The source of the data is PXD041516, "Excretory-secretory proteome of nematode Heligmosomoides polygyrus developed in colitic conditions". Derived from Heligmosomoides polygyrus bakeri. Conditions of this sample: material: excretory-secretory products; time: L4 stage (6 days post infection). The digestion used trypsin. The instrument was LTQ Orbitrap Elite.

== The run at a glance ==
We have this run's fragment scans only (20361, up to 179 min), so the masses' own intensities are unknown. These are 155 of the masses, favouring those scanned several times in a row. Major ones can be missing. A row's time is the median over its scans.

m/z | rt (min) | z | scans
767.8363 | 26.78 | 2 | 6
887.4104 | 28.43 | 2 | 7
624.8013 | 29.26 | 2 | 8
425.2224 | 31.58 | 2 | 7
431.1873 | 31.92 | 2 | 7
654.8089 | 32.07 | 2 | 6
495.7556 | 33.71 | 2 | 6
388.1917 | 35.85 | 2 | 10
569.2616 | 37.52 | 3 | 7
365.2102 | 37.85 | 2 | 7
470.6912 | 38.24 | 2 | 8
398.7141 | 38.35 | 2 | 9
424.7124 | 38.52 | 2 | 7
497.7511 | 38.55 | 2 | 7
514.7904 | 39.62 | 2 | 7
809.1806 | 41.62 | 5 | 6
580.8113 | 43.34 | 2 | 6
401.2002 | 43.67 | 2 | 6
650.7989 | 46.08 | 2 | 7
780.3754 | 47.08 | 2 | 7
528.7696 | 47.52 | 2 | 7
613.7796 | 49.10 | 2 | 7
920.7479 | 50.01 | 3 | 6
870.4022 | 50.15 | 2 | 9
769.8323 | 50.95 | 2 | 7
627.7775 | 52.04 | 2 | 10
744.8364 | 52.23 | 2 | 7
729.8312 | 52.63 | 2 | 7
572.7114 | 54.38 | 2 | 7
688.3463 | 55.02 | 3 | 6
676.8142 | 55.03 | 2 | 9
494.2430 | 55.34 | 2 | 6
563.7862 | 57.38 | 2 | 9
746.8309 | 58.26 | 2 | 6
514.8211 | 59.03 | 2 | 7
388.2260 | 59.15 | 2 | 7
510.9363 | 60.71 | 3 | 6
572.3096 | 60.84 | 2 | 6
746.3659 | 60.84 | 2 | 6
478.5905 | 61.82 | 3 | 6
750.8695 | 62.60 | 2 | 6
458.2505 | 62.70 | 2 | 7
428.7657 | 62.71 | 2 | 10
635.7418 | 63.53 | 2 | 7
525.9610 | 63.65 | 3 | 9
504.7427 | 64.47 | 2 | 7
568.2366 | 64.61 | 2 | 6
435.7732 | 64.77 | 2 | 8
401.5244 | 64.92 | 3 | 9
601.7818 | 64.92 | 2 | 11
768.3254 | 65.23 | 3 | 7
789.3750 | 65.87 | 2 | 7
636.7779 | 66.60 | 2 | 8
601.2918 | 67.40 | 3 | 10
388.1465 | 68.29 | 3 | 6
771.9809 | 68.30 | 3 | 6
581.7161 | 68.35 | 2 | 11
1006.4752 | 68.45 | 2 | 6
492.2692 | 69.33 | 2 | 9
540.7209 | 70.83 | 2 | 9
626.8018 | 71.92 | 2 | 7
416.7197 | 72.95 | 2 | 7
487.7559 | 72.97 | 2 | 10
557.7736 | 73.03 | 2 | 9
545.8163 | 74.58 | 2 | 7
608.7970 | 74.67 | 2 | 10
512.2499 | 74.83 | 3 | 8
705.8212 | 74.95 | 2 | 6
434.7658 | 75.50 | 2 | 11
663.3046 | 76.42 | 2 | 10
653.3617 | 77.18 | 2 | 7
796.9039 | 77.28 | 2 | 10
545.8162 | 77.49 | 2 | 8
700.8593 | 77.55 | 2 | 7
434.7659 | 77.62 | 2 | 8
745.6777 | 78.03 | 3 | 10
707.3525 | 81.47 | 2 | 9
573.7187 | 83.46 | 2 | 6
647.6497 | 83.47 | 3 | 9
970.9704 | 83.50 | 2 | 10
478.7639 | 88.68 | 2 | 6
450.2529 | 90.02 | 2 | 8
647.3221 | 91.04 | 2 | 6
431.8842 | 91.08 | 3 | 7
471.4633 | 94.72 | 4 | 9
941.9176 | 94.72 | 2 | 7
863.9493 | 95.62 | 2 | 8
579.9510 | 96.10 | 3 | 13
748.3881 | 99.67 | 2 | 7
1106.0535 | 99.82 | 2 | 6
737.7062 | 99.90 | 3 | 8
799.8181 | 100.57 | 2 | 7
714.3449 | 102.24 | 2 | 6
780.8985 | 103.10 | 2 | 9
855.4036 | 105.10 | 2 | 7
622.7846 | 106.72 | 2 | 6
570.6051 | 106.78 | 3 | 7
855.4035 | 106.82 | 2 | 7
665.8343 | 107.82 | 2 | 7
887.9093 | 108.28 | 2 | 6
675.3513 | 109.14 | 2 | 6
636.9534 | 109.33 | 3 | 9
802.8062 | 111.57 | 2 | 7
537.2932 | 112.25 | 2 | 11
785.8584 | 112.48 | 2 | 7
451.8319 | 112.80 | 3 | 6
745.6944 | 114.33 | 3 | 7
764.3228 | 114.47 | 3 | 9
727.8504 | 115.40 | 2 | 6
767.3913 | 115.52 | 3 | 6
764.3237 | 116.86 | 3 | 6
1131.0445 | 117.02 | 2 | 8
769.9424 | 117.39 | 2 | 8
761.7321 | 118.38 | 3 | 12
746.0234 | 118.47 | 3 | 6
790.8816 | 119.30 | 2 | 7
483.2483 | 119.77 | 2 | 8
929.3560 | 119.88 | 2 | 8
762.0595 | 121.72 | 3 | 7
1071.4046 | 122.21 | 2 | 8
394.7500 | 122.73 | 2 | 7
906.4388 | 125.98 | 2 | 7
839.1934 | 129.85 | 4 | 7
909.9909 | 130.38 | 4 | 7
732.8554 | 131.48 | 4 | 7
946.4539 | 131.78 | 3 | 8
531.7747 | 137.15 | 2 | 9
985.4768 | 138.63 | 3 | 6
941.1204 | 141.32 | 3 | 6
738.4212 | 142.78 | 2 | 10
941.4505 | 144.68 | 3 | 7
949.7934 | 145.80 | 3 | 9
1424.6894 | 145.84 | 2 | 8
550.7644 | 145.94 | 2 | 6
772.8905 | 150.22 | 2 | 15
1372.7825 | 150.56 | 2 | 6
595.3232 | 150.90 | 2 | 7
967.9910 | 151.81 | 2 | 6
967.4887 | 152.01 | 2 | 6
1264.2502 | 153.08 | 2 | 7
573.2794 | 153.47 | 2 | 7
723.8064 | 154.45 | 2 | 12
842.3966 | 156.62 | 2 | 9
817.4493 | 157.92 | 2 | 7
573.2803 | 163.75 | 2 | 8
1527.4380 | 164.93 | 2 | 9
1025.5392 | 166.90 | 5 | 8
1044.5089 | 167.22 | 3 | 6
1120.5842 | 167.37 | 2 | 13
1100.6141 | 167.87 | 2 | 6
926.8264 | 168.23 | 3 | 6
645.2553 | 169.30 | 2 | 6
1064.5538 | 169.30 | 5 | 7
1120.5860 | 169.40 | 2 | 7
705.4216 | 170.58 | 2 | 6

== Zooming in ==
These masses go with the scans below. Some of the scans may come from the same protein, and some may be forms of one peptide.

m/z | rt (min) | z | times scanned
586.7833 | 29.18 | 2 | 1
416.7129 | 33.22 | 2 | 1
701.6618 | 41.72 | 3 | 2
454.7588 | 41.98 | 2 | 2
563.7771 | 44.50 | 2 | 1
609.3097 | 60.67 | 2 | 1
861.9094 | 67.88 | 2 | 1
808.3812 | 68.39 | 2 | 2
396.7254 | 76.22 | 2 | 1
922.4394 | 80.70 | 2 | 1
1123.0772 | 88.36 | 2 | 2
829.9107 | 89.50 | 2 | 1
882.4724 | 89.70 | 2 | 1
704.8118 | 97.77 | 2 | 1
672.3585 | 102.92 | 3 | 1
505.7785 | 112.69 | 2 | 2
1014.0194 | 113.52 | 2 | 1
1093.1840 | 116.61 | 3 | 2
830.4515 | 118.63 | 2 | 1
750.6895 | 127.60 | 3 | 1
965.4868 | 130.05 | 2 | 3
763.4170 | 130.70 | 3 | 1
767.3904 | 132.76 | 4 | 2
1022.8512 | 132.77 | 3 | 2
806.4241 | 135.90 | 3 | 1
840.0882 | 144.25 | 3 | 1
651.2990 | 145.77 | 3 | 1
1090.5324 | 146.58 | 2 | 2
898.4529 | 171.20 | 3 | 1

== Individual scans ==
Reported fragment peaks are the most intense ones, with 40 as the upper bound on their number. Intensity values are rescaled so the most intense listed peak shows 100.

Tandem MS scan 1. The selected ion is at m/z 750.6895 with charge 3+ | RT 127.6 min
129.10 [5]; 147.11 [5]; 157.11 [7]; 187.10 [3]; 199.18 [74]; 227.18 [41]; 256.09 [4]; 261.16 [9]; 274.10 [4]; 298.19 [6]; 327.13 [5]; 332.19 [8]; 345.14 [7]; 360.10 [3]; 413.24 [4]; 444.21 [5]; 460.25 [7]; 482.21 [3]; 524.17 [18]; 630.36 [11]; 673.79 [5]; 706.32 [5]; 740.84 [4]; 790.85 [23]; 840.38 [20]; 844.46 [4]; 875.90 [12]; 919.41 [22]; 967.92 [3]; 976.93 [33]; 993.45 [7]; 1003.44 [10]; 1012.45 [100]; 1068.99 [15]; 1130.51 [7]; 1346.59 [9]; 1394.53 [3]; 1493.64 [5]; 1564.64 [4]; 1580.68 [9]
Proposed sequence: LLADSAVSFSEHC[+45.9877]VDGIQANK
Conf.: very high
Also possible: none
Ion assignments: y19^2 = 1012.45; a2 = 199.18; b2 = 227.18; y18^2 = 976.93; y14^2 = 790.85; y17^2 = 919.41; y15^2 = 840.38; y20^2 = 1068.99; y16^2 = 875.90; y6 = 630.36; y19-H2O^2 = 1003.44; y12 = 1346.59; y2 = 261.16; y14 = 1580.68; y3 = 332.19; y10 = 1130.51; y4 = 460.25; y9 = 993.45; y1-H2O = 129.10; y12^2 = 673.79; y13 = 1493.64; y1 = 147.11; ADS internal = 274.10; ADS-H2O internal = 256.09; b4 = 413.24; y8 = 844.46; y18-H2O^2 = 967.92

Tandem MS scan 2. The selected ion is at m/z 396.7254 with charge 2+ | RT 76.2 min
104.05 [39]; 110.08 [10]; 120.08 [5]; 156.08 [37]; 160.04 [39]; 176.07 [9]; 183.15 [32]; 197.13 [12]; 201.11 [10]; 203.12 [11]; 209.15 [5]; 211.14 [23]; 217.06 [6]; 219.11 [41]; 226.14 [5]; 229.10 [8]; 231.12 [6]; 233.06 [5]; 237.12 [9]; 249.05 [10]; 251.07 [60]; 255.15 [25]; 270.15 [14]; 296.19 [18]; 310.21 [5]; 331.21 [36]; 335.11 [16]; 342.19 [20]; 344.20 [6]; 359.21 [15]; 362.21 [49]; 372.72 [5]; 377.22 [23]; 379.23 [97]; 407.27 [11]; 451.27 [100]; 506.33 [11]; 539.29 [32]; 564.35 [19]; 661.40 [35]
Proposed sequence: MPLPVVH
Conf.: high
Also possible: none
Ion assignments: y4 = 451.27; imm. M = 104.05; y1 = 156.08; y6^2 = 331.21; y6 = 661.40; y2 = 255.15; b3 = 342.19; y5 = 564.35; PLPVV internal = 506.33; PLPV internal = 407.27; a2 = 201.11; b2 = 229.10; y4^2 = 226.14

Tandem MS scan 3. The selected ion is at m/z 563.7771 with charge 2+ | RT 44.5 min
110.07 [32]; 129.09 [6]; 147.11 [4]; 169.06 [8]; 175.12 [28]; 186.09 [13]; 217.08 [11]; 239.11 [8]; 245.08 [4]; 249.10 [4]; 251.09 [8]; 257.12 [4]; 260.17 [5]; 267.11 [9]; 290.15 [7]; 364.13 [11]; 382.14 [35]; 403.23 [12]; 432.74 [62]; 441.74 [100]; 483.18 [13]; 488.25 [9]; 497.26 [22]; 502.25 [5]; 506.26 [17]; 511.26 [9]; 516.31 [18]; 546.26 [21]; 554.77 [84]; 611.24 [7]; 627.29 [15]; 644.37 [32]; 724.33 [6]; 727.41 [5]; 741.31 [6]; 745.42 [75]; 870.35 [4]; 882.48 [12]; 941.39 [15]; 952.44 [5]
Proposed sequence: DEHTQLLDR
Conf.: very high
Also possible: none
Ion assignments: y7^2 = 441.74; precursor-H2O^2 = 554.77; y6 = 745.42; y7-H2O^2 = 432.74; b3 = 382.14; y5 = 644.37; imm. H = 110.07; y1 = 175.12; y8-H2O^2 = 497.26; y4 = 516.31; y8^2 = 506.26; b4 = 483.18; y7 = 882.48; y3 = 403.23; b3-H2O = 364.13; a2 = 217.08; EH internal = 267.11; HT internal = 239.11; y2 = 290.15; b5 = 611.24; b6 = 724.33; y6-H2O = 727.41; b8 = 952.44; b2 = 245.08; EH-H2O internal = 249.10
Further peaks fit a co-eluting peptide: GQAENPYC[+45.9877]AK (2+), giving y1 = 147.11; b2 = 186.09; b3 = 257.12; y6 = 741.31; y7 = 870.35; y8 = 941.39

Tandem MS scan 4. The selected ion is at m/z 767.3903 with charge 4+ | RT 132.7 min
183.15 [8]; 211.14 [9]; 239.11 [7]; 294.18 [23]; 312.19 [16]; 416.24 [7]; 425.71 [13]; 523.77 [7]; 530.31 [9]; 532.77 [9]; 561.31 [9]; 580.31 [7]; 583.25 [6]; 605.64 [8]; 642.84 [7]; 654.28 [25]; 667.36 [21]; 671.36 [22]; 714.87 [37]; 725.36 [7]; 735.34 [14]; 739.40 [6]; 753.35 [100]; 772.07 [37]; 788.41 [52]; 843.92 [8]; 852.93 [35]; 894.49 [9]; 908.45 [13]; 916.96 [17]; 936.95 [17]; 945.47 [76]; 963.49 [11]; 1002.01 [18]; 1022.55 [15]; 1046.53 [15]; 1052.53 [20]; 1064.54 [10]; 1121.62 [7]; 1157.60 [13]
Proposed sequence: THTQDAVPLTLGQEFSGYVQQVHNGIAR
Conf.: very high
Also possible: none
Ion assignments: b7 = 753.35; y17^2 = 945.47; y14^2 = 788.41; y13^2 = 714.87; y21^3 = 772.07; y15^2 = 852.93; b6 = 654.28; PLT-H2O internal = 294.18; y12^2 = 671.36; y6 = 667.36; y19^2 = 1052.53; y18^2 = 1002.01; y16^2 = 916.96; y17-NH3^2 = 936.95; PLT internal = 312.19; b10-H2O = 1046.53; y9 = 1022.55; b7-H2O = 735.34; y16-NH3^2 = 908.45; y21^2 = 1157.60; b8^2 = 425.71; b9 = 963.49; b10 = 1064.54; y8 = 894.49; y10^2 = 561.31; y5 = 530.31; b10^2 = 532.77; PL internal = 211.14; y15-H2O^2 = 843.92; PL-CO internal = 183.15; b2 = 239.11; a7 = 725.36; y10 = 1121.62; b10-H2O^2 = 523.77; b11-H2O^2 = 580.31; y11^2 = 642.84; b5 = 583.25

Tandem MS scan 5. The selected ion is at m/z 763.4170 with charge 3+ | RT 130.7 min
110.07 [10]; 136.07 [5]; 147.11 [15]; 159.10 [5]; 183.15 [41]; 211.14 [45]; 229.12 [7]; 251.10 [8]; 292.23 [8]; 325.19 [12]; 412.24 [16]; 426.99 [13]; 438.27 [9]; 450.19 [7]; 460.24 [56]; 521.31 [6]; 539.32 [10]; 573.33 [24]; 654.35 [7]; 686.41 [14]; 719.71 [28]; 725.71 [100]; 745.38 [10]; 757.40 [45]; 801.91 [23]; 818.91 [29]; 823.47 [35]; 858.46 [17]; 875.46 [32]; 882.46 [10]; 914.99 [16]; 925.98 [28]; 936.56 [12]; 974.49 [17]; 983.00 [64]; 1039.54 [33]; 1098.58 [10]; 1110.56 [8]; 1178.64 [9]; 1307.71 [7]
Proposed sequence: LPINTLDDVENQIHILPSEK
Conf.: high
Also possible: none
Ion assignments: y19^3 = 725.71; y17^2 = 983.00; y4 = 460.24; b2 = 211.14; precursor-H2O^3 = 757.40; a2 = 183.15; y7 = 823.47; y18^2 = 1039.54; y15^2 = 875.46; y14^2 = 818.91; y16^2 = 925.98; y5 = 573.33; b14^2 = 801.91; b15^2 = 858.46; y17-NH3^2 = 974.49; y7^2 = 412.24; b16^2 = 914.99; y1 = 147.11; y6 = 686.41; y8 = 936.56; PIN internal = 325.19; b5 = 539.32; imm. H = 110.07; b8 = 882.46; b4 = 438.27; b10 = 1110.56; LD internal = 229.12; y11^2 = 654.35; y11 = 1307.71; b5-H2O = 521.31

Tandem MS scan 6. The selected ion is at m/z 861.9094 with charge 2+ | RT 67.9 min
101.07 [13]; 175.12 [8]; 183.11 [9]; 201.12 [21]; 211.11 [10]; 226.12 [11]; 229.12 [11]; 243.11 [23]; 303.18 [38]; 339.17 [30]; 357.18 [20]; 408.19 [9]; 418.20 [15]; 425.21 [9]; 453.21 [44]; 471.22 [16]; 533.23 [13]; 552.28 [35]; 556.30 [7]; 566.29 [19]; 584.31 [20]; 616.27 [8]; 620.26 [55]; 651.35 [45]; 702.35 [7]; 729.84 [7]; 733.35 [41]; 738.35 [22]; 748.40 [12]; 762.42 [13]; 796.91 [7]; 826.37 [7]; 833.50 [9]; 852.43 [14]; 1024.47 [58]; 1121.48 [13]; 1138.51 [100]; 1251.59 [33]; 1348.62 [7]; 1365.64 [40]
Proposed sequence: EVQNLNYQLSDDQR as its M+1 isotope
Conf.: very high
Also possible: none
Ion assignments: y9 = 1138.51; y8 = 1024.47; y5 = 620.26; b4-H2O = 453.21; y6 = 733.35; y11 = 1365.64; y2 = 303.18; y10 = 1251.59; b3-H2O = 339.17; QN internal = 243.11; y12-H2O^2 = 738.35; a2 = 201.12; b3 = 357.18; b5 = 584.31; b5-H2O = 566.29; b4 = 471.22; y4 = 533.23; imm. Q = 101.07; y9-NH3 = 1121.48; b2 = 229.12; b2-H2O = 211.11; y1 = 175.12; y11-NH3 = 1348.62

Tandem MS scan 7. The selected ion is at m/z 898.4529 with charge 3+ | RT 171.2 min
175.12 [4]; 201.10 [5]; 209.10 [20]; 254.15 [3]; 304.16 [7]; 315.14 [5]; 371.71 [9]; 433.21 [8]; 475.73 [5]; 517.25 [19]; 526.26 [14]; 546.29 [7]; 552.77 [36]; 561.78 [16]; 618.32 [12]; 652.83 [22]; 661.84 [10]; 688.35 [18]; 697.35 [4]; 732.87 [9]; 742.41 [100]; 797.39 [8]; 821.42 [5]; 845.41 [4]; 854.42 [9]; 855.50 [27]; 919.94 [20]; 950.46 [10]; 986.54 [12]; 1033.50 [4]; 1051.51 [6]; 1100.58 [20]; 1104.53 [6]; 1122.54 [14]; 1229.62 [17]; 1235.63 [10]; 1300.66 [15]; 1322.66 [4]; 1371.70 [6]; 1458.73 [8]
Proposed sequence: AHPSVESLETALSAAENMIPVLEER
Conf.: very high
Also possible: none
Ion assignments: y6 = 742.41; b11-H2O^2 = 552.77; y7 = 855.50; b13-H2O^2 = 652.83; b2 = 209.10; b18^2 = 919.94; y9 = 1100.58; b10-H2O^2 = 517.25; b14-H2O^2 = 688.35; y10 = 1229.62; b11^2 = 561.78; y11 = 1300.66; b11 = 1122.54; b10^2 = 526.26; b12^2 = 618.32; y8 = 986.54; b12 = 1235.63; b13^2 = 661.84; b9 = 950.46; b17^2 = 854.42; b15^2 = 732.87; y6^2 = 371.71; y13 = 1458.73; b16^2 = 797.39; y3 = 433.21; y4 = 546.29; y2 = 304.16; y12 = 1371.70; b11-H2O = 1104.53; b10 = 1051.51; b9^2 = 475.73; b8 = 821.42; b14^2 = 697.35; b17-H2O^2 = 845.41; b13 = 1322.66; y1 = 175.12; b10-H2O = 1033.50

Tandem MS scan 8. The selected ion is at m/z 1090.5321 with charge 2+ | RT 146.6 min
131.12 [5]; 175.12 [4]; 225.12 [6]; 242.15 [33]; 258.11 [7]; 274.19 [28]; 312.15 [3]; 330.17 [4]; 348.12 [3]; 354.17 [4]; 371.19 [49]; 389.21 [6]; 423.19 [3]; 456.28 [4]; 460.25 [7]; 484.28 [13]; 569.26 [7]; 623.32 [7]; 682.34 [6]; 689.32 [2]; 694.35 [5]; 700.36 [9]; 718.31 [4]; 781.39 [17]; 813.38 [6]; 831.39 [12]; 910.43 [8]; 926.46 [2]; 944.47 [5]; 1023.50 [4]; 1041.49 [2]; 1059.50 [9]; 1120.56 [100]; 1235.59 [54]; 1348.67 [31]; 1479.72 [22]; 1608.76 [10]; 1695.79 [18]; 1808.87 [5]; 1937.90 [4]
Proposed sequence: LQELSEMLDPLESAYADVR as its M+1 isotope
Conf.: very high
Also possible: none
Ion assignments: y10 = 1120.56; y11 = 1235.59; b3 = 371.19; b2 = 242.15; y12 = 1348.67; y2 = 274.19; y13 = 1479.72; y15 = 1695.79; y7 = 781.39; b4 = 484.28; b7 = 831.39; y14 = 1608.76; b9 = 1059.50; b6 = 700.36; y8 = 910.43; QE internal = 258.11; y4 = 460.25; y5 = 623.32; b6-H2O = 682.34; b2-NH3 = 225.12; b7-H2O = 813.38; y3 = 389.21; b8 = 944.47; y6 = 694.35; y16 = 1808.87; y1 = 175.12; y17 = 1937.90; b3-NH3 = 354.17; a4 = 456.28; y9 = 1023.50; ELS internal = 330.17; ELS-H2O internal = 312.15; SEM internal = 348.12; b9-H2O = 1041.49; b8-H2O = 926.46

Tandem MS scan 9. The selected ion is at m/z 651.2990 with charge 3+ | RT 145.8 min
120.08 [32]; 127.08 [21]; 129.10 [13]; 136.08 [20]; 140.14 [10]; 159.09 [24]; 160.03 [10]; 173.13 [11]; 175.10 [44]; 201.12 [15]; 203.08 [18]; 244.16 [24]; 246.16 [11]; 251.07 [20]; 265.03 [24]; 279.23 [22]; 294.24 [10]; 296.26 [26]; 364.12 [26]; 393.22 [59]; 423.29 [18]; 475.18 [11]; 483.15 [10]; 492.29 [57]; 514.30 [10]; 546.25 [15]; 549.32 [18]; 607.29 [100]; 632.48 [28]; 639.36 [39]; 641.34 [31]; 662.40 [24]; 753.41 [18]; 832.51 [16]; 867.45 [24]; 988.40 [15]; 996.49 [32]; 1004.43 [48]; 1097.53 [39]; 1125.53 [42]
Proposed sequence: C[+45.9877]DVYSLVEENNFVFAR as its M+1 isotope
Conf.: very high
Also possible: none
Ion assignments: y3 = 393.22; y4 = 492.29; y9 = 1125.53; y5 = 639.36; imm. F = 120.08; y8 = 996.49; b2 = 265.03; y7 = 867.45; imm. Y = 136.08; y6 = 753.41; y2 = 246.16

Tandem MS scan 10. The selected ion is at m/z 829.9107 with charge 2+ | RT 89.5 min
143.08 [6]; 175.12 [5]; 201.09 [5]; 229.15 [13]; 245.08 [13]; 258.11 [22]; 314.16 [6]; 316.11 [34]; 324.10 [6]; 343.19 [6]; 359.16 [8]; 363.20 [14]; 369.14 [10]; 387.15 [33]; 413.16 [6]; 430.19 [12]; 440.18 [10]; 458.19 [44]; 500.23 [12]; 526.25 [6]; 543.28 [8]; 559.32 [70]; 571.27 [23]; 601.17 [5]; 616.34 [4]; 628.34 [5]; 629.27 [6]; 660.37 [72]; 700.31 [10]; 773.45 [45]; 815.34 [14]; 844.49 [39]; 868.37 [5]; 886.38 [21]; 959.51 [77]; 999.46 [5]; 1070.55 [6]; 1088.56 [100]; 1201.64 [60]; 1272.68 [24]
Proposed sequence: AADEALEDAITPVSTR
Conf.: high
Also possible: none
Ion assignments: y10 = 1088.56; y9 = 959.51; y6 = 660.37; y5 = 559.32; y11 = 1201.64; y7 = 773.45; b5 = 458.19; y8 = 844.49; ADE internal = 316.11; b4 = 387.15; y12 = 1272.68; b6 = 571.27; b3 = 258.11; b9 = 886.38; b8 = 815.34; y3 = 363.20; DE internal = 245.08; a5 = 430.19; b7 = 700.31; b5-H2O = 440.18; b4-H2O = 369.14; a6 = 543.28; a4 = 359.16; b2 = 143.08; y10-H2O = 1070.55; b10 = 999.46; b9-H2O = 868.37; y1 = 175.12

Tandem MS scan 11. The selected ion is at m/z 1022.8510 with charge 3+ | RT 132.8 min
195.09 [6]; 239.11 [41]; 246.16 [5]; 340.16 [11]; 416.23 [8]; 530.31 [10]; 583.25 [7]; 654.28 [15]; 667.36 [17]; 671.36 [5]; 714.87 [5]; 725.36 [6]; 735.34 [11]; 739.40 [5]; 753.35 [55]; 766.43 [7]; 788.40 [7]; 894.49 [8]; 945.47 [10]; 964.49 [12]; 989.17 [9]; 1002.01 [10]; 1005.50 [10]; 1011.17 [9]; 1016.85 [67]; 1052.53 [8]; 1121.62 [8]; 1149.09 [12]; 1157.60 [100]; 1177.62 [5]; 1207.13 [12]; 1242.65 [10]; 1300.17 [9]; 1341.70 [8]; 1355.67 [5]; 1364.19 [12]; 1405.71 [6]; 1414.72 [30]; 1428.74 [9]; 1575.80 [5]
The same neutral mass as scan 4, in a different charge state and at about the same time. The peaks in common include scan 4's y10, y12^2, y13^2, y14^2, y17^2, y18^2, y19^2 and y21^2.
Proposed sequence: THTQDAVPLTLGQEFSGYVQQVHNGIAR
Conf.: very high
Also possible: none
Ion assignments: y21^2 = 1157.60; precursor-H2O^3 = 1016.85; b7 = 753.35; b2 = 239.11; y26^2 = 1414.72; y6 = 667.36; b6 = 654.28; y21-NH3^2 = 1149.09; y22^2 = 1207.13; y25^2 = 1364.19; b3 = 340.16; b7-H2O = 735.34; y17^2 = 945.47; y23^2 = 1242.65; y18^2 = 1002.01; y5 = 530.31; y24^2 = 1300.17; y27^3 = 989.17; y13 = 1428.74; y19^2 = 1052.53; y10 = 1121.62; y12 = 1341.70; y8 = 894.49; y7 = 766.43; b5 = 583.25; y14^2 = 788.40; y26-H2O^2 = 1405.71; a7 = 725.36; y12^2 = 671.36; y14 = 1575.80; y2 = 246.16; y25-NH3^2 = 1355.67; y13^2 = 714.87; b11 = 1177.62

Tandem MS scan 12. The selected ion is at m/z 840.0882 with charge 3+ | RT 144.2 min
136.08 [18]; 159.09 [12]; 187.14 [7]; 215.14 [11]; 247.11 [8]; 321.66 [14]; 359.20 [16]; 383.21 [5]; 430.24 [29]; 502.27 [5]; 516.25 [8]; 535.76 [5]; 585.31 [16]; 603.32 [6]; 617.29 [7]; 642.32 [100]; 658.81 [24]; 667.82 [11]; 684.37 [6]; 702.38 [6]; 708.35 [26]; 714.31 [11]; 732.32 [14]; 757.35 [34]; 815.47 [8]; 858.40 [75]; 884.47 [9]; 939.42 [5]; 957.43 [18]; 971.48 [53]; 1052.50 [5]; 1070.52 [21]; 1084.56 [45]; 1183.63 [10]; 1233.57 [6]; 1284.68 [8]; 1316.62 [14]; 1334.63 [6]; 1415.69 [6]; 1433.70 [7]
Proposed sequence: LTWDSEPGALYTVILTDPDAPSR as its M+1 isotope
Conf.: very high
Also possible: none
Ion assignments: y6 = 642.32; y8 = 858.40; y9 = 971.48; y10 = 1084.56; y7 = 757.35; y4 = 430.24; b10 = 1070.52; b9 = 957.43; imm. Y = 136.08; y3 = 359.20; b12-H2O = 1316.62; y6^2 = 321.66; b6 = 732.32; imm. W = 159.09; b2 = 215.14; b6-H2O = 714.31; y11 = 1183.63; y17-H2O^2 = 884.47; y12 = 1284.68; b4 = 516.25; b13 = 1433.70; b13-H2O = 1415.69; b12 = 1334.63; PGALYT internal = 603.32; b11 = 1233.57; b10-H2O = 1052.50; PGALY internal = 502.27; b3-H2O = 383.21; b9-H2O = 939.42

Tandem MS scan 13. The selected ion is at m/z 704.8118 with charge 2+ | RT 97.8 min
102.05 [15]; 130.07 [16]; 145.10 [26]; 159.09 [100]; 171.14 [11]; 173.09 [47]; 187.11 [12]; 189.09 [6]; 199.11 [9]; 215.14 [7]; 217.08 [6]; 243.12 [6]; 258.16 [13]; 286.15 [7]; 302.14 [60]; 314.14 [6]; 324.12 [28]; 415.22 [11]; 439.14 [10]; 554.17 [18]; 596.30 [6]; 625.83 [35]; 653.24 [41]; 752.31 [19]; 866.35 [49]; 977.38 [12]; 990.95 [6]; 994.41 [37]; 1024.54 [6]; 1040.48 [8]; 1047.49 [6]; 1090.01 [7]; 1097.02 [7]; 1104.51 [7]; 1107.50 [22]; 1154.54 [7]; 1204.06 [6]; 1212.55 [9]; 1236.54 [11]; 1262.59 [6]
Proposed sequence: TAELQNVVDDC[+45.9877]R
Conf.: very high
Also possible: none
Ion assignments: b3 = 302.14; y7 = 866.35; b2 = 173.09; y5 = 653.24; y8 = 994.41; y2 = 324.12; a2 = 145.10; y9 = 1107.50; y6 = 752.31; y4 = 554.17; imm. E = 102.05; y8-NH3 = 977.38; y10 = 1236.54; b4 = 415.22; y3 = 439.14

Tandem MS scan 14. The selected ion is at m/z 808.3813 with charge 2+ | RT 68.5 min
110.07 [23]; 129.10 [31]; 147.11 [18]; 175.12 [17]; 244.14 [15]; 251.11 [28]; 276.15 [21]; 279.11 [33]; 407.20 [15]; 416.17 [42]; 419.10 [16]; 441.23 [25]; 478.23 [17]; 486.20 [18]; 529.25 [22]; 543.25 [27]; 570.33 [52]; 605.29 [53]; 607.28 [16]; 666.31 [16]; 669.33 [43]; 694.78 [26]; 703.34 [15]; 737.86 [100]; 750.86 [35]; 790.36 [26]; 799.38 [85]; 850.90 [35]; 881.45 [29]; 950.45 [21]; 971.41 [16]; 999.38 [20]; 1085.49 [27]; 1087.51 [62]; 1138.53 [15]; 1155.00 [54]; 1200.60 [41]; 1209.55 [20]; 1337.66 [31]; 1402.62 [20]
Proposed sequence: unknown

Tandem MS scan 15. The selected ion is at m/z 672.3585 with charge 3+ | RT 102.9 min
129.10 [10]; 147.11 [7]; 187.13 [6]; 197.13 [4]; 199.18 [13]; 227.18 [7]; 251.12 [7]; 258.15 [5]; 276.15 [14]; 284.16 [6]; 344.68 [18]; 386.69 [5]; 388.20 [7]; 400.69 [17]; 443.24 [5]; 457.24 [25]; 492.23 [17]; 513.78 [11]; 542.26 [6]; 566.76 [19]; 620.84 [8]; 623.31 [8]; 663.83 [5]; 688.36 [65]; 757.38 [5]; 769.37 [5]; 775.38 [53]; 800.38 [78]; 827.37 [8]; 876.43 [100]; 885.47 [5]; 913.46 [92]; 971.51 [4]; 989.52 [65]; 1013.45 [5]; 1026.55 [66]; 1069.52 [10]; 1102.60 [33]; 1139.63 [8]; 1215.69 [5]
Proposed sequence: KDAEDQLLIITSPVSEEK
Conf.: very high
Also possible: none
Ion assignments: y8 = 876.43; b8 = 913.46; b7 = 800.38; b9 = 1026.55; y6 = 688.36; y9 = 989.52; y7 = 775.38; y10 = 1102.60; b8^2 = 457.24; y6^2 = 344.68; y4 = 492.23; b7^2 = 400.69; y2 = 276.15; b9^2 = 513.78; y1-H2O = 129.10; b11^2 = 620.84; b10 = 1139.63; y7^2 = 388.20; y1 = 147.11; SPV internal = 284.16; a8 = 885.47; y7-H2O = 757.38; y11 = 1215.69; y9-H2O = 971.51

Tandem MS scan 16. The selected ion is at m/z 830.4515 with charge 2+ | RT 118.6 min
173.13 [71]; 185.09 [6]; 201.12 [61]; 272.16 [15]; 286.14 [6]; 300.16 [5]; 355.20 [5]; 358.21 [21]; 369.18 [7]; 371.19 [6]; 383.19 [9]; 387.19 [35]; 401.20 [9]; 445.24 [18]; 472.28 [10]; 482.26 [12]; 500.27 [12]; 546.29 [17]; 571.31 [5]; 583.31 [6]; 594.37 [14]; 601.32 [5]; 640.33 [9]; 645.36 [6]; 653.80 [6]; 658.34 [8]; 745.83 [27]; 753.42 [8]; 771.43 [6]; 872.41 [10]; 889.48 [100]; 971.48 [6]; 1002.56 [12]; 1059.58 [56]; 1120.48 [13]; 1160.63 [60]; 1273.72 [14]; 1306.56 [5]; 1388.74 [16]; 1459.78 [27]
Proposed sequence: TVADLTGLPFVTSPNK
Conf.: very high
Also possible: none
Ion assignments: y8 = 889.48; a2 = 173.13; b2 = 201.12; y11 = 1160.63; y10 = 1059.58; b4 = 387.19; y14 = 1459.78; y3 = 358.21; y4 = 445.24; y5 = 546.29; y13 = 1388.74; b3 = 272.16; y12 = 1273.72; b5 = 500.27; b5-H2O = 482.26; y9 = 1002.56; a5 = 472.28; b7-H2O = 640.33; ADLT internal = 401.20; b7 = 658.34; b8-H2O = 753.42; b4-H2O = 369.18; b6-H2O = 583.31; SP internal = 185.09; y6 = 645.36; b8 = 771.43; VAD internal = 286.14; ADL internal = 300.16; b6 = 601.32

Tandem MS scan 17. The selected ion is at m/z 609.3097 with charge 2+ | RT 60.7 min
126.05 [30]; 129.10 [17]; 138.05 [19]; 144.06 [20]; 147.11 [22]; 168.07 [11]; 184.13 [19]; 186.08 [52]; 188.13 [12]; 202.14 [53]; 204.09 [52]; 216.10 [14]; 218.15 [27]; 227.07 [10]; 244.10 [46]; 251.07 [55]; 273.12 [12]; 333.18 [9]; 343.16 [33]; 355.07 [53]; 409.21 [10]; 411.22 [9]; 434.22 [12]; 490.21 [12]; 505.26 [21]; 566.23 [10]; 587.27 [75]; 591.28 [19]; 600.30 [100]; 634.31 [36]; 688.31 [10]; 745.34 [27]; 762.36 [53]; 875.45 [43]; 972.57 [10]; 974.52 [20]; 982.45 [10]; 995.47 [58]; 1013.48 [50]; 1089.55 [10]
Proposed sequence: QDVIQEATDAK
Conf.: high
Also possible: none
Ion assignments: precursor-H2O^2 = 600.30; y7 = 762.36; b2 = 244.10; y8 = 875.45; y6 = 634.31; b3 = 343.16; y2 = 218.15; y7-NH3 = 745.34; y1 = 147.11; y5 = 505.26; y9 = 974.52; a2 = 216.10; y4 = 434.22; y10 = 1089.55; b9-H2O = 982.45; y3 = 333.18

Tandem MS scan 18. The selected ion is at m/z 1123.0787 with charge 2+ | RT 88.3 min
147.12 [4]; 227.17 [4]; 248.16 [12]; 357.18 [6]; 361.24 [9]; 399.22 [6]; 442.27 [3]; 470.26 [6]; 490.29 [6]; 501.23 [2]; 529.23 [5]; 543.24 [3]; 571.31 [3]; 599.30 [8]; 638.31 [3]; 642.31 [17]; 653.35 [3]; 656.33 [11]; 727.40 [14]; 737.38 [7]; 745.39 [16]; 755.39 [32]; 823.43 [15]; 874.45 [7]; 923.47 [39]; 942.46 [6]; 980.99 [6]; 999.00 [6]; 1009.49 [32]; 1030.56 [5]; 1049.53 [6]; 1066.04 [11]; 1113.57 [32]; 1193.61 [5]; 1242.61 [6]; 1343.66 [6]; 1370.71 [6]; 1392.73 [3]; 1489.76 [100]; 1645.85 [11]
Proposed sequence: LLGDAEGVPAQYRPSAEELTK as its M+1 isotope
Conf.: very high
Also possible: none
Ion assignments: y13 = 1489.76; precursor-H2O^2 = 1113.57; b8 = 755.39; y19^2 = 1009.49; y13^2 = 745.39; y15^2 = 823.43; a8 = 727.40; y2 = 248.16; b7 = 656.33; y15 = 1645.85; y20^2 = 1066.04; y3 = 361.24; b6 = 599.30; b8-H2O = 737.38; y8 = 874.45; b13 = 1370.71; LGDA internal = 357.18; y4 = 490.29; b20^2 = 1049.53; b5 = 470.26; b19^2 = 999.00; y18^2 = 980.99; b4 = 399.22; b18^2 = 942.46; y10 = 1193.61; y9 = 1030.56; b2 = 227.17; a5 = 442.27; b7-H2O = 638.31; a6 = 571.31

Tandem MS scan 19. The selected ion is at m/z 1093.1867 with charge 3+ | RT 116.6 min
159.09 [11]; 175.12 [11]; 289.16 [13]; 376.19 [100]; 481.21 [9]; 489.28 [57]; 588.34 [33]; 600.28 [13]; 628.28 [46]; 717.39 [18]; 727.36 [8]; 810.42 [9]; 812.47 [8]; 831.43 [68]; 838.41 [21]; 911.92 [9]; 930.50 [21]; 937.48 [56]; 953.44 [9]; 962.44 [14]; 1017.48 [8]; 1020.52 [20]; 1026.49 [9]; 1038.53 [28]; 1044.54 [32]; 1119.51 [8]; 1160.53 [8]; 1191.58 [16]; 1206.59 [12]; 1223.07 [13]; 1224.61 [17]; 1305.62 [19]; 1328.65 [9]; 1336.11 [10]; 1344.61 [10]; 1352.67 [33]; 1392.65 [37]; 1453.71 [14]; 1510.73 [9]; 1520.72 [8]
Proposed sequence: LDDHFPLVTWQTGSGTQSNM[+15.9949]NVNEVISNR as its M+2 isotope
Conf.: very high
Also possible: none
Ion assignments: y3 = 376.19; y7 = 831.43; y4 = 489.28; b8 = 937.48; b5 = 628.28; y12 = 1392.65; b11 = 1352.67; y5 = 588.34; y9 = 1044.54; b9 = 1038.53; y8 = 930.50; b7 = 838.41; b9-H2O = 1020.52; y11 = 1305.62; y6 = 717.39; b10 = 1224.61; y10 = 1191.58; y18^2 = 962.44; b12 = 1453.71; y2 = 289.16; a5 = 600.28; b22^2 = 1223.07; b10-H2O = 1206.59; imm. W = 159.09; y1 = 175.12; b24^2 = 1344.61; b24-NH3^2 = 1336.11; y18-H2O^2 = 953.44; y17^2 = 911.92; y19^2 = 1026.49; y12-CH4SO = 1328.65; a7 = 810.42; b4 = 481.21; b13 = 1510.73; y13 = 1520.72; y20^2 = 1119.51; b12^2 = 727.36; y19-H2O^2 = 1017.48

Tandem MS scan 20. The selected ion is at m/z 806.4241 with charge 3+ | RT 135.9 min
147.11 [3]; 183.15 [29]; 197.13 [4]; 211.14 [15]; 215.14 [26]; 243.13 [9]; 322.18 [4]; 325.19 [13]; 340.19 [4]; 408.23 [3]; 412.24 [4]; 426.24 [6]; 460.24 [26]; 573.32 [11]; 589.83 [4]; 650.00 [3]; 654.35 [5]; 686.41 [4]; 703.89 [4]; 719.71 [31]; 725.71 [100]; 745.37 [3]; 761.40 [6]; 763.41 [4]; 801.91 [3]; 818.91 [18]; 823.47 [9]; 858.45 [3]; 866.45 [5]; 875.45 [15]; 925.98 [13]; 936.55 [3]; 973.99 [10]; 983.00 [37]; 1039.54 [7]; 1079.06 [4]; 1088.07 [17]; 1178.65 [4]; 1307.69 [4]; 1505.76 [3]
Against scan 5, the neutral mass is about 129.02 Da heavier. Shared peaks include scan 5's y11, y11^2, y14^2, y15^2, y16^2, y17^2, y18^2 and y19^3.
Proposed sequence: ELPINTLDDVENQIHILPSEK
Conf.: very high
Also possible: none
Ion assignments: y19^3 = 725.71; y17^2 = 983.00; LP-CO internal = 183.15; a2 = 215.14; y4 = 460.24; y14^2 = 818.91; y19^2 = 1088.07; LP internal = 211.14; y15^2 = 875.45; y16^2 = 925.98; PIN internal = 325.19; y5 = 573.32; y17-H2O^2 = 973.99; y7 = 823.47; b2 = 243.13; y18^2 = 1039.54; PINT internal = 426.24; y13^2 = 761.40; y15-H2O^2 = 866.45; y11^2 = 654.35; y6 = 686.41; y12^2 = 703.89; b3-H2O = 322.18; b3 = 340.19; y19-H2O^2 = 1079.06; y7^2 = 412.24; y10^2 = 589.83; y10 = 1178.65; y20^3 = 763.41; y11 = 1307.69; y1 = 147.11; y8 = 936.55

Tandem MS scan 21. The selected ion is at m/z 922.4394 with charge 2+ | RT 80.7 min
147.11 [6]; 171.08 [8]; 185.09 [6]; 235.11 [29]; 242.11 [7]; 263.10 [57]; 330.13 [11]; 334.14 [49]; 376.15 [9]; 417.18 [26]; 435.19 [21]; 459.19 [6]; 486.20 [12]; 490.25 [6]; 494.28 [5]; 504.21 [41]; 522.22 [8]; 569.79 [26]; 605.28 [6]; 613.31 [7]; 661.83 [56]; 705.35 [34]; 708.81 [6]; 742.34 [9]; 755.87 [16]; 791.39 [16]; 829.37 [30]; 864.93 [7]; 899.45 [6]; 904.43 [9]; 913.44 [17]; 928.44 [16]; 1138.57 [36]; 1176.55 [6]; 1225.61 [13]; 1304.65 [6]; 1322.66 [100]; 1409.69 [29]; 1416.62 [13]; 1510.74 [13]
Proposed sequence: DFATSPSPIVSHDDLDK
Conf.: very high
Also possible: none
Ion assignments: y12 = 1322.66; b2 = 263.10; y12^2 = 661.83; b3 = 334.14; b5-H2O = 504.21; y10 = 1138.57; y13^2 = 705.35; y7 = 829.37; a2 = 235.11; y13 = 1409.69; y10^2 = 569.79; b4-H2O = 417.18; b4 = 435.19; precursor-H2O^2 = 913.44; y14^2 = 755.87; y8 = 928.44; y15^2 = 791.39; y14 = 1510.74; y11 = 1225.61; y6 = 742.34; b5 = 522.22; y11^2 = 613.31; y16^2 = 864.93; y12-H2O = 1304.65; y1 = 147.11; SP internal = 185.09; y5 = 605.28; y4 = 490.25

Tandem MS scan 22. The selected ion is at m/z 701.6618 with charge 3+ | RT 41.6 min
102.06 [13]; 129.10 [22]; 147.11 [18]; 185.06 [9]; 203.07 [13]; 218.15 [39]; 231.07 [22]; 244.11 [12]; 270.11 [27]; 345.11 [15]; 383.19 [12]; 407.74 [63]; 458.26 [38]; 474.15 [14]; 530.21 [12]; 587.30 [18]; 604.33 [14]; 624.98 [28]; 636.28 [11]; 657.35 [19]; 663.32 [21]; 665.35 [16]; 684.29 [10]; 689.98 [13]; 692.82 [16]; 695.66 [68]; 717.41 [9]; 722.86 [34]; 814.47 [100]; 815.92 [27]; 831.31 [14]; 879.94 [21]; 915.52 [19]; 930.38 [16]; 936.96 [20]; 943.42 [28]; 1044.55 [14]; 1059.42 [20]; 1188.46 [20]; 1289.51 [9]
Proposed sequence: DDNEGKDGVEETPIKEEAK
Conf.: very high
Also possible: none
Ion assignments: y7 = 814.47; precursor-H2O^3 = 695.66; y7^2 = 407.74; y2 = 218.15; y8^2 = 458.26; y13^2 = 722.86; y17^3 = 624.98; b17^2 = 943.42; y1-H2O = 129.10; y18^3 = 663.32; y16^2 = 879.94; b10 = 1059.42; b11 = 1188.46; y17^2 = 936.96; y8 = 915.52; y10^2 = 587.30; y1 = 147.11; y12^2 = 665.35; b9 = 930.38; b3 = 345.11; y9 = 1044.55; b4 = 474.15; y5 = 604.33; b8 = 831.31; imm. E = 102.06; b10^2 = 530.21; b12 = 1289.51; y6 = 717.41

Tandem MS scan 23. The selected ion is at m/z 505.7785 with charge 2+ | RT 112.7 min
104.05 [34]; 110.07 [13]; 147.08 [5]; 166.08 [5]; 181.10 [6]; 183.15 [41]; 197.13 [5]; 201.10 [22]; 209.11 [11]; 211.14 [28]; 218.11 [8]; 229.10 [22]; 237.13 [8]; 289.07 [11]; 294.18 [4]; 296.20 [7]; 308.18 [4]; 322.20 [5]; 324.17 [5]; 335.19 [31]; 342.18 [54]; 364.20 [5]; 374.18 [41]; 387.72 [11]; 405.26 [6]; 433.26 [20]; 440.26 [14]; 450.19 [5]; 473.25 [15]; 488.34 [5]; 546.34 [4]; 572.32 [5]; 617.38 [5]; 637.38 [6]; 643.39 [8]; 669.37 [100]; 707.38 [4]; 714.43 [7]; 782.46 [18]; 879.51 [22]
Against scan 2, this peptide measures about 218.11 Da heavier. Shared peaks include that scan's b2 and b3. Shifted by that mass, divided by the ion's charge: scan 2's y1 to 374.18 (y3 here), y2 to 473.25 (y4 here), y4 to 669.37 (y6 here), y4^2 to 335.19 (y6^2 here), y5 to 782.46 (y7 here).
Proposed sequence: MPLPVVHAF
Conf.: very high
Also possible: none
Ion assignments: y6 = 669.37; b3 = 342.18; y3 = 374.18; PL-CO internal = 183.15; imm. M = 104.05; y6^2 = 335.19; PL internal = 211.14; b2 = 229.10; y8 = 879.51; a2 = 201.10; PVVH internal = 433.26; y7 = 782.46; y4 = 473.25; y8^2 = 440.26; imm. H = 110.07; b7^2 = 387.72; y4^2 = 237.13; PLPVVH internal = 643.39; PVV internal = 296.20; b6 = 637.38; b3-H2O = 324.17; PV internal = 197.13; y5 = 572.32

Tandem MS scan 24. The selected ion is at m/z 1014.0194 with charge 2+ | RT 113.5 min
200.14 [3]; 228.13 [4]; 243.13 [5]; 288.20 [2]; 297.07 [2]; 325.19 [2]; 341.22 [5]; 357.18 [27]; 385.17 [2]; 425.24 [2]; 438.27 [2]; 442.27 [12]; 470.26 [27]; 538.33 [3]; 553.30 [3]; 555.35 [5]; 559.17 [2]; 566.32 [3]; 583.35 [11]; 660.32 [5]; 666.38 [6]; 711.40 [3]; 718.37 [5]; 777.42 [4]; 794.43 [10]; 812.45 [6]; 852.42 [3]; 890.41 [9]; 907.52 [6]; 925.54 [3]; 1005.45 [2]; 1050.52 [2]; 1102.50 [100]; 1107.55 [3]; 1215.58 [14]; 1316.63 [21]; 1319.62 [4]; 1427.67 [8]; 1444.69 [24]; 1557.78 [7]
Proposed sequence: LENLIQTIPDGDATEELR
Conf.: very high
Also possible: none
Ion assignments: y10 = 1102.50; b4 = 470.26; b3 = 357.18; y13 = 1444.69; y12 = 1316.63; y11 = 1215.58; a4 = 442.27; b5 = 583.35; b7-H2O = 794.43; y13-NH3 = 1427.67; y14 = 1557.78; b7 = 812.45; b8-H2O = 907.52; y6 = 718.37; a5 = 555.35; NLI internal = 341.22; b2 = 243.13; NL internal = 228.13; b5-NH3 = 566.32; b6 = 711.40; NL-CO internal = 200.14; b8 = 925.54; y2 = 288.20; y9 = 1005.45

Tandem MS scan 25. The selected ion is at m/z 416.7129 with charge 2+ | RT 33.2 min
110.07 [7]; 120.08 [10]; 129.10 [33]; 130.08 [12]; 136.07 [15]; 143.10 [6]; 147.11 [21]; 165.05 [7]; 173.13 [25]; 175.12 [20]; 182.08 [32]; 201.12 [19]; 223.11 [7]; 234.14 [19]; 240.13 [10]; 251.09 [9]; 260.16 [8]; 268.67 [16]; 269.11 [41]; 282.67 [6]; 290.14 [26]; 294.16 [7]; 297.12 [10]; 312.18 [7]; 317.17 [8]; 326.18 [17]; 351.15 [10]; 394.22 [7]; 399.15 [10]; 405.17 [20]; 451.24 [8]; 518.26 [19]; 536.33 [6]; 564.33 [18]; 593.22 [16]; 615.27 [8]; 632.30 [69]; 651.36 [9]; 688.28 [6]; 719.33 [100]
Proposed sequence: LSNLDDR
Conf.: very high
Also possible: none
Ion assignments: y6 = 719.33; y5 = 632.30; y2 = 290.14; a2 = 173.13; y3 = 405.17; y1 = 175.12; y4 = 518.26; b2 = 201.12; y5-NH3 = 615.27

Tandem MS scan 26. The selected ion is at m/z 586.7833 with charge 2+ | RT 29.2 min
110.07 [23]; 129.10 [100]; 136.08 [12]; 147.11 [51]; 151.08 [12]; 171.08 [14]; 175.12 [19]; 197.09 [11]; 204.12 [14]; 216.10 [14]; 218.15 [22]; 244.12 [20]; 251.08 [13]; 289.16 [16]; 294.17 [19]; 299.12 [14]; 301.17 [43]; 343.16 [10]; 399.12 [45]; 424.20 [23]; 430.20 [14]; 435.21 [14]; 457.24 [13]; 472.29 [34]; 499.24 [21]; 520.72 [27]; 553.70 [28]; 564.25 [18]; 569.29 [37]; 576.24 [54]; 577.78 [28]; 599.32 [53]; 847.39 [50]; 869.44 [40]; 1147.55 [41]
Proposed sequence: no reliable match

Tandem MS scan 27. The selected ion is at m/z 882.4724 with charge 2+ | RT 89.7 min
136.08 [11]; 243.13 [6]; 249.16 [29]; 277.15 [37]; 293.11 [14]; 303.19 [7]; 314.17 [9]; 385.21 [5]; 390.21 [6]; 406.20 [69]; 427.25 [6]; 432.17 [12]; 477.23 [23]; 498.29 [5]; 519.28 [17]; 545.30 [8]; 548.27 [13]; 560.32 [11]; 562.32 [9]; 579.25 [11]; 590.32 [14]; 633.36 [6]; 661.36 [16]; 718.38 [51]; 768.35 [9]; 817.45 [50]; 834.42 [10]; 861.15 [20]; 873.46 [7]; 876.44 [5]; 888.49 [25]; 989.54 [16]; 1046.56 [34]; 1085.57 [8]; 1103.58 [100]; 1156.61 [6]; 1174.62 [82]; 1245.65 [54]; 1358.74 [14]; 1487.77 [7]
Proposed sequence: LYELAAGGTAVGTGLNTR
Conf.: high
Also possible: none
Ion assignments: b12 = 1103.58; y13 = 1174.62; b3 = 406.20; y14 = 1245.65; b7 = 718.38; y8 = 817.45; b2 = 277.15; b11 = 1046.56; a2 = 249.16; y9 = 888.49; YELA internal = 477.23; b4 = 519.28; y10 = 989.54; b6 = 661.36; b5 = 590.32; YE internal = 293.11; y15 = 1358.74; y5 = 560.32; imm. Y = 136.08; a5 = 562.32; ELA internal = 314.17; b12-H2O = 1085.57; precursor-H2O^2 = 873.46; y16 = 1487.77; y3 = 390.21; y13-H2O = 1156.61; EL internal = 243.13; a6 = 633.36; ELAA internal = 385.21; b9 = 876.44

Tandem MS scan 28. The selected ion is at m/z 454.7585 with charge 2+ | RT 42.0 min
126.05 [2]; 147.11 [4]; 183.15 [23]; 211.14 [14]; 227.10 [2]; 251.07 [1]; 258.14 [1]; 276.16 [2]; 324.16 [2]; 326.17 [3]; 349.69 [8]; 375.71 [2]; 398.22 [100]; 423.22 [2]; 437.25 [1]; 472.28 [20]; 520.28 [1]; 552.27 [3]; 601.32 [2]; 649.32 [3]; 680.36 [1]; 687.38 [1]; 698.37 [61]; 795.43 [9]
Proposed sequence: LPPEPVEK
Conf.: very high
Also possible: none
Ion assignments: y7^2 = 398.22; y6 = 698.37; a2 = 183.15; y4 = 472.28; b2 = 211.14; y7 = 795.43; y6^2 = 349.69; y1 = 147.11; PPEPVE internal = 649.32; PEPVE internal = 552.27; EPV internal = 326.17; PEPV internal = 423.22; PE internal = 227.10; y2 = 276.16; y5 = 601.32; PPE internal = 324.16; PPEPV internal = 520.28; y2-H2O = 258.14; y6-H2O = 680.36

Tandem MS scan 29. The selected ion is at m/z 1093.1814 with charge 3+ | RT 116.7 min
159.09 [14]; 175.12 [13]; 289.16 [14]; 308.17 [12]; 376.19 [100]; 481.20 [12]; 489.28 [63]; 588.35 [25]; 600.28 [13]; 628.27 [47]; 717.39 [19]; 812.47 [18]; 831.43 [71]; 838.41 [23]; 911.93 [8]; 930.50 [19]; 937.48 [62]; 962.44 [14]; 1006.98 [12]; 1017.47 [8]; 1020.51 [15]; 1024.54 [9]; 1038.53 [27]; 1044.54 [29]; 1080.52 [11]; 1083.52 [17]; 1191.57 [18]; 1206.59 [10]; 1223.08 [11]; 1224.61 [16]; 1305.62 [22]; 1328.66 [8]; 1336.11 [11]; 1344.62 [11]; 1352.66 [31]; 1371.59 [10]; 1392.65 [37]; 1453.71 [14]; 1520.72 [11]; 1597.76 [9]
Proposed sequence: LDDHFPLVTWQTGSGTQSNM[+15.9949]NVNEVISNR as its M+2 isotope
Conf.: high
Also possible: none
Ion assignments: y3 = 376.19; y7 = 831.43; y4 = 489.28; b8 = 937.48; b5 = 628.27; y12 = 1392.65; b11 = 1352.66; y9 = 1044.54; b9 = 1038.53; y5 = 588.35; b7 = 838.41; y11 = 1305.62; y8 = 930.50; y6 = 717.39; y10 = 1191.57; b10 = 1224.61; b9-H2O = 1020.51; imm. W = 159.09; y18^2 = 962.44; y2 = 289.16; b12 = 1453.71; y1 = 175.12; a5 = 600.28; b4 = 481.20; y13 = 1520.72; b24^2 = 1344.62; b22^2 = 1223.08; b10-H2O = 1206.59; b14 = 1597.76; y17^2 = 911.93; y12-CH4SO = 1328.66; y19-H2O^2 = 1017.47

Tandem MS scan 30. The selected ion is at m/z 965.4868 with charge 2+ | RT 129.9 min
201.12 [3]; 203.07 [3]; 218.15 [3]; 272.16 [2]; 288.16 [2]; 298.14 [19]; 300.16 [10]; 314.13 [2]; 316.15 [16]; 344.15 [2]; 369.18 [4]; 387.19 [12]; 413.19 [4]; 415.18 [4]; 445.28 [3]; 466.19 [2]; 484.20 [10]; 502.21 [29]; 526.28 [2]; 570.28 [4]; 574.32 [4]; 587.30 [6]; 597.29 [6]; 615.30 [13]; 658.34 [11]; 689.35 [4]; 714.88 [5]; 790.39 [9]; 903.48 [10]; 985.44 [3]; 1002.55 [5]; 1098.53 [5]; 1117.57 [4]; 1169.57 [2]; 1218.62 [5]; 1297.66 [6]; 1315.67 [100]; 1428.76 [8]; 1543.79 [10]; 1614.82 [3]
Proposed sequence: DSLADLPTDVLTDENIAK
Conf.: very high
Also possible: none
Ion assignments: y12 = 1315.67; b5 = 502.21; b3-H2O = 298.14; b3 = 316.15; b6 = 615.30; b4 = 387.19; y12^2 = 658.34; y8 = 903.48; LAD internal = 300.16; b5-H2O = 484.20; y14 = 1543.79; y7 = 790.39; y13 = 1428.76; b6-H2O = 597.29; y12-H2O = 1297.66; a6 = 587.30; y11 = 1218.62; y13^2 = 714.88; y9 = 1002.55; y10 = 1117.57; y6 = 689.35; y5 = 574.32; b4-H2O = 369.18; y2 = 218.15; y15 = 1614.82; b2 = 203.07; y4 = 445.28; y2-NH3 = 201.12; PTD internal = 314.13; a3 = 288.16

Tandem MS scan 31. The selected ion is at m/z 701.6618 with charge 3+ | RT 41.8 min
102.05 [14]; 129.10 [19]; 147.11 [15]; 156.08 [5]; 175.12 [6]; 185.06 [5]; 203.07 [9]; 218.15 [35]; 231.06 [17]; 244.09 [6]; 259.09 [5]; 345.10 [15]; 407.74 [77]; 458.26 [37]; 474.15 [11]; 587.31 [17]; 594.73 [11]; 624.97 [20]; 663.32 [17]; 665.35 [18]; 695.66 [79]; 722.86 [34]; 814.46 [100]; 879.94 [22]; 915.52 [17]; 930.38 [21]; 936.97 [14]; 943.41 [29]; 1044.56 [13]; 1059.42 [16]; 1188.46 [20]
Same precursor as scan 22 and at about the same time. The peaks in common include scan 22's y9, y10^2, y12^2, y13^2, y16^2, y17^2, y17^3 and y18^3.
Proposed sequence: DDNEGKDGVEETPIKEEAK
Conf.: very high
Also possible: none
Ion assignments: y7 = 814.46; precursor-H2O^3 = 695.66; y7^2 = 407.74; y8^2 = 458.26; y2 = 218.15; y13^2 = 722.86; b17^2 = 943.41; y16^2 = 879.94; b9 = 930.38; b11 = 1188.46; y17^3 = 624.97; y1-H2O = 129.10; y12^2 = 665.35; y8 = 915.52; y18^3 = 663.32; b2 = 231.06; y10^2 = 587.31; b10 = 1059.42; b3 = 345.10; y1 = 147.11; y17^2 = 936.97; imm. E = 102.05; y9 = 1044.56; b4 = 474.15; b11^2 = 594.73; a2 = 203.07; NE internal = 244.09; EE internal = 259.09

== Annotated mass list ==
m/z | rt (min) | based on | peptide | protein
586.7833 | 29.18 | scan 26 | not assigned | -
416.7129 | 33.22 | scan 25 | LSNLDDR | KASH domain-containing protein (A0A3P8AH06)
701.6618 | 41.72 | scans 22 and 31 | DDNEGKDGVEETPIKEEAK | RRM domain-containing protein (A0A183FI63)
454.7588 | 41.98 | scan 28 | LPPEPVEK | Secreted protein (A0A183FDQ7)
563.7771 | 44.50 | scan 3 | DEHTQLLDR | KASH domain-containing protein (A0A3P8AH06)
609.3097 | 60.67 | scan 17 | QDVIQEATDAK | RRM domain-containing protein (A0A183FI63)
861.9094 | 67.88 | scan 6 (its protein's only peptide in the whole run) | EVQNLNYQLSDDQR as its M+1 isotope | Intermediate filament tail domain protein (A0A3P7YBG6) (rests on one peptide)
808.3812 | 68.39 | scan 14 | not assigned | -
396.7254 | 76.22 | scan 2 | MPLPVVH | fumarate hydratase (A0A183F3M4)
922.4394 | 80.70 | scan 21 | DFATSPSPIVSHDDLDK | KASH domain-containing protein (A0A3P8AH06)
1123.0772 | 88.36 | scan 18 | LLGDAEGVPAQYRPSAEELTK as its M+1 isotope | KASH domain-containing protein (A0A3P8AH06)
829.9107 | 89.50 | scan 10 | AADEALEDAITPVSTR | KASH domain-containing protein (A0A3P8AH06)
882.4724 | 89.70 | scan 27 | LYELAAGGTAVGTGLNTR | fumarate hydratase (A0A183F3M4)
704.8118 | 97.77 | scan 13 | TAELQNVVDDC[+45.9877]R | KASH domain-containing protein (A0A3P8AH06)
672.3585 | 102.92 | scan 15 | KDAEDQLLIITSPVSEEK | KASH domain-containing protein (A0A3P8AH06)
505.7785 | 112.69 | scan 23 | MPLPVVHAF | fumarate hydratase (A0A183F3M4)
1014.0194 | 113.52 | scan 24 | LENLIQTIPDGDATEELR | KASH domain-containing protein (A0A3P8AH06)
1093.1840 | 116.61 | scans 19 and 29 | LDDHFPLVTWQTGSGTQSNM[+15.9949]NVNEVISNR as its M+2 isotope | fumarate hydratase (A0A183F3M4)
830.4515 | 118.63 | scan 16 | TVADLTGLPFVTSPNK | fumarate hydratase (A0A183F3M4)
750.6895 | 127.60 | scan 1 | LLADSAVSFSEHC[+45.9877]VDGIQANK | fumarate hydratase (A0A183F3M4)
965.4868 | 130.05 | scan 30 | DSLADLPTDVLTDENIAK | KASH domain-containing protein (A0A3P8AH06)
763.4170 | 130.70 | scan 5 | LPINTLDDVENQIHILPSEK | KASH domain-containing protein (A0A3P8AH06)
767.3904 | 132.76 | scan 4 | THTQDAVPLTLGQEFSGYVQQVHNGIAR | fumarate hydratase (A0A183F3M4)
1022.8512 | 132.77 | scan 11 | THTQDAVPLTLGQEFSGYVQQVHNGIAR | fumarate hydratase (A0A183F3M4)
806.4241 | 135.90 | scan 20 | ELPINTLDDVENQIHILPSEK | KASH domain-containing protein (A0A3P8AH06)
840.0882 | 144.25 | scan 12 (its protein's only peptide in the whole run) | LTWDSEPGALYTVILTDPDAPSR as its M+1 isotope | YbhB/YbcL family Raf kinase inhibitor-like protein (A0A183FR13) (rests on one peptide)
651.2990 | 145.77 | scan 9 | C[+45.9877]DVYSLVEENNFVFAR as its M+1 isotope | Secreted protein (A0A183FDQ7)
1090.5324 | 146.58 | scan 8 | LQELSEMLDPLESAYADVR as its M+1 isotope | KASH domain-containing protein (A0A3P8AH06)
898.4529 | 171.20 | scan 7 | AHPSVESLETALSAAENMIPVLEER | KASH domain-containing protein (A0A3P8AH06)

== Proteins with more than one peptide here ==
- Scans 1, 2, 4, 11, 16, 19, 23, 27 and 29: 7 peptides of fumarate hydratase (HPBE_LOCUS767, A0A183F3M4). These scans cover residues 58-66, 102-130, 204-231, 239-256, 266-281 and 392-412 of its 470 residues.
- Scans 3, 5, 7, 8, 10, 13, 15, 18, 20, 21, 24, 25 and 30: 13 peptides of KASH domain-containing protein (HPBE_LOCUS4197, A0A3P8AH06). These scans cover residues 107-118, 231-246, 257-277, 292-316, 379-397, 493-499, 540-560, 620-637, 889-905, 973-990, 1026-1043 and 1076-1084 of its 1528 residues.
- Scans 9 and 28: 2 peptides of Secreted protein (HPBE_LOCUS4418, A0A183FDQ7). These scans cover residues 21-36 and 61-68 of its 90 residues.
- Scans 17, 22 and 31: 2 peptides of RRM domain-containing protein (HPBE_LOCUS6544, A0A183FI63). These scans cover residues 29-58 of its 437 residues.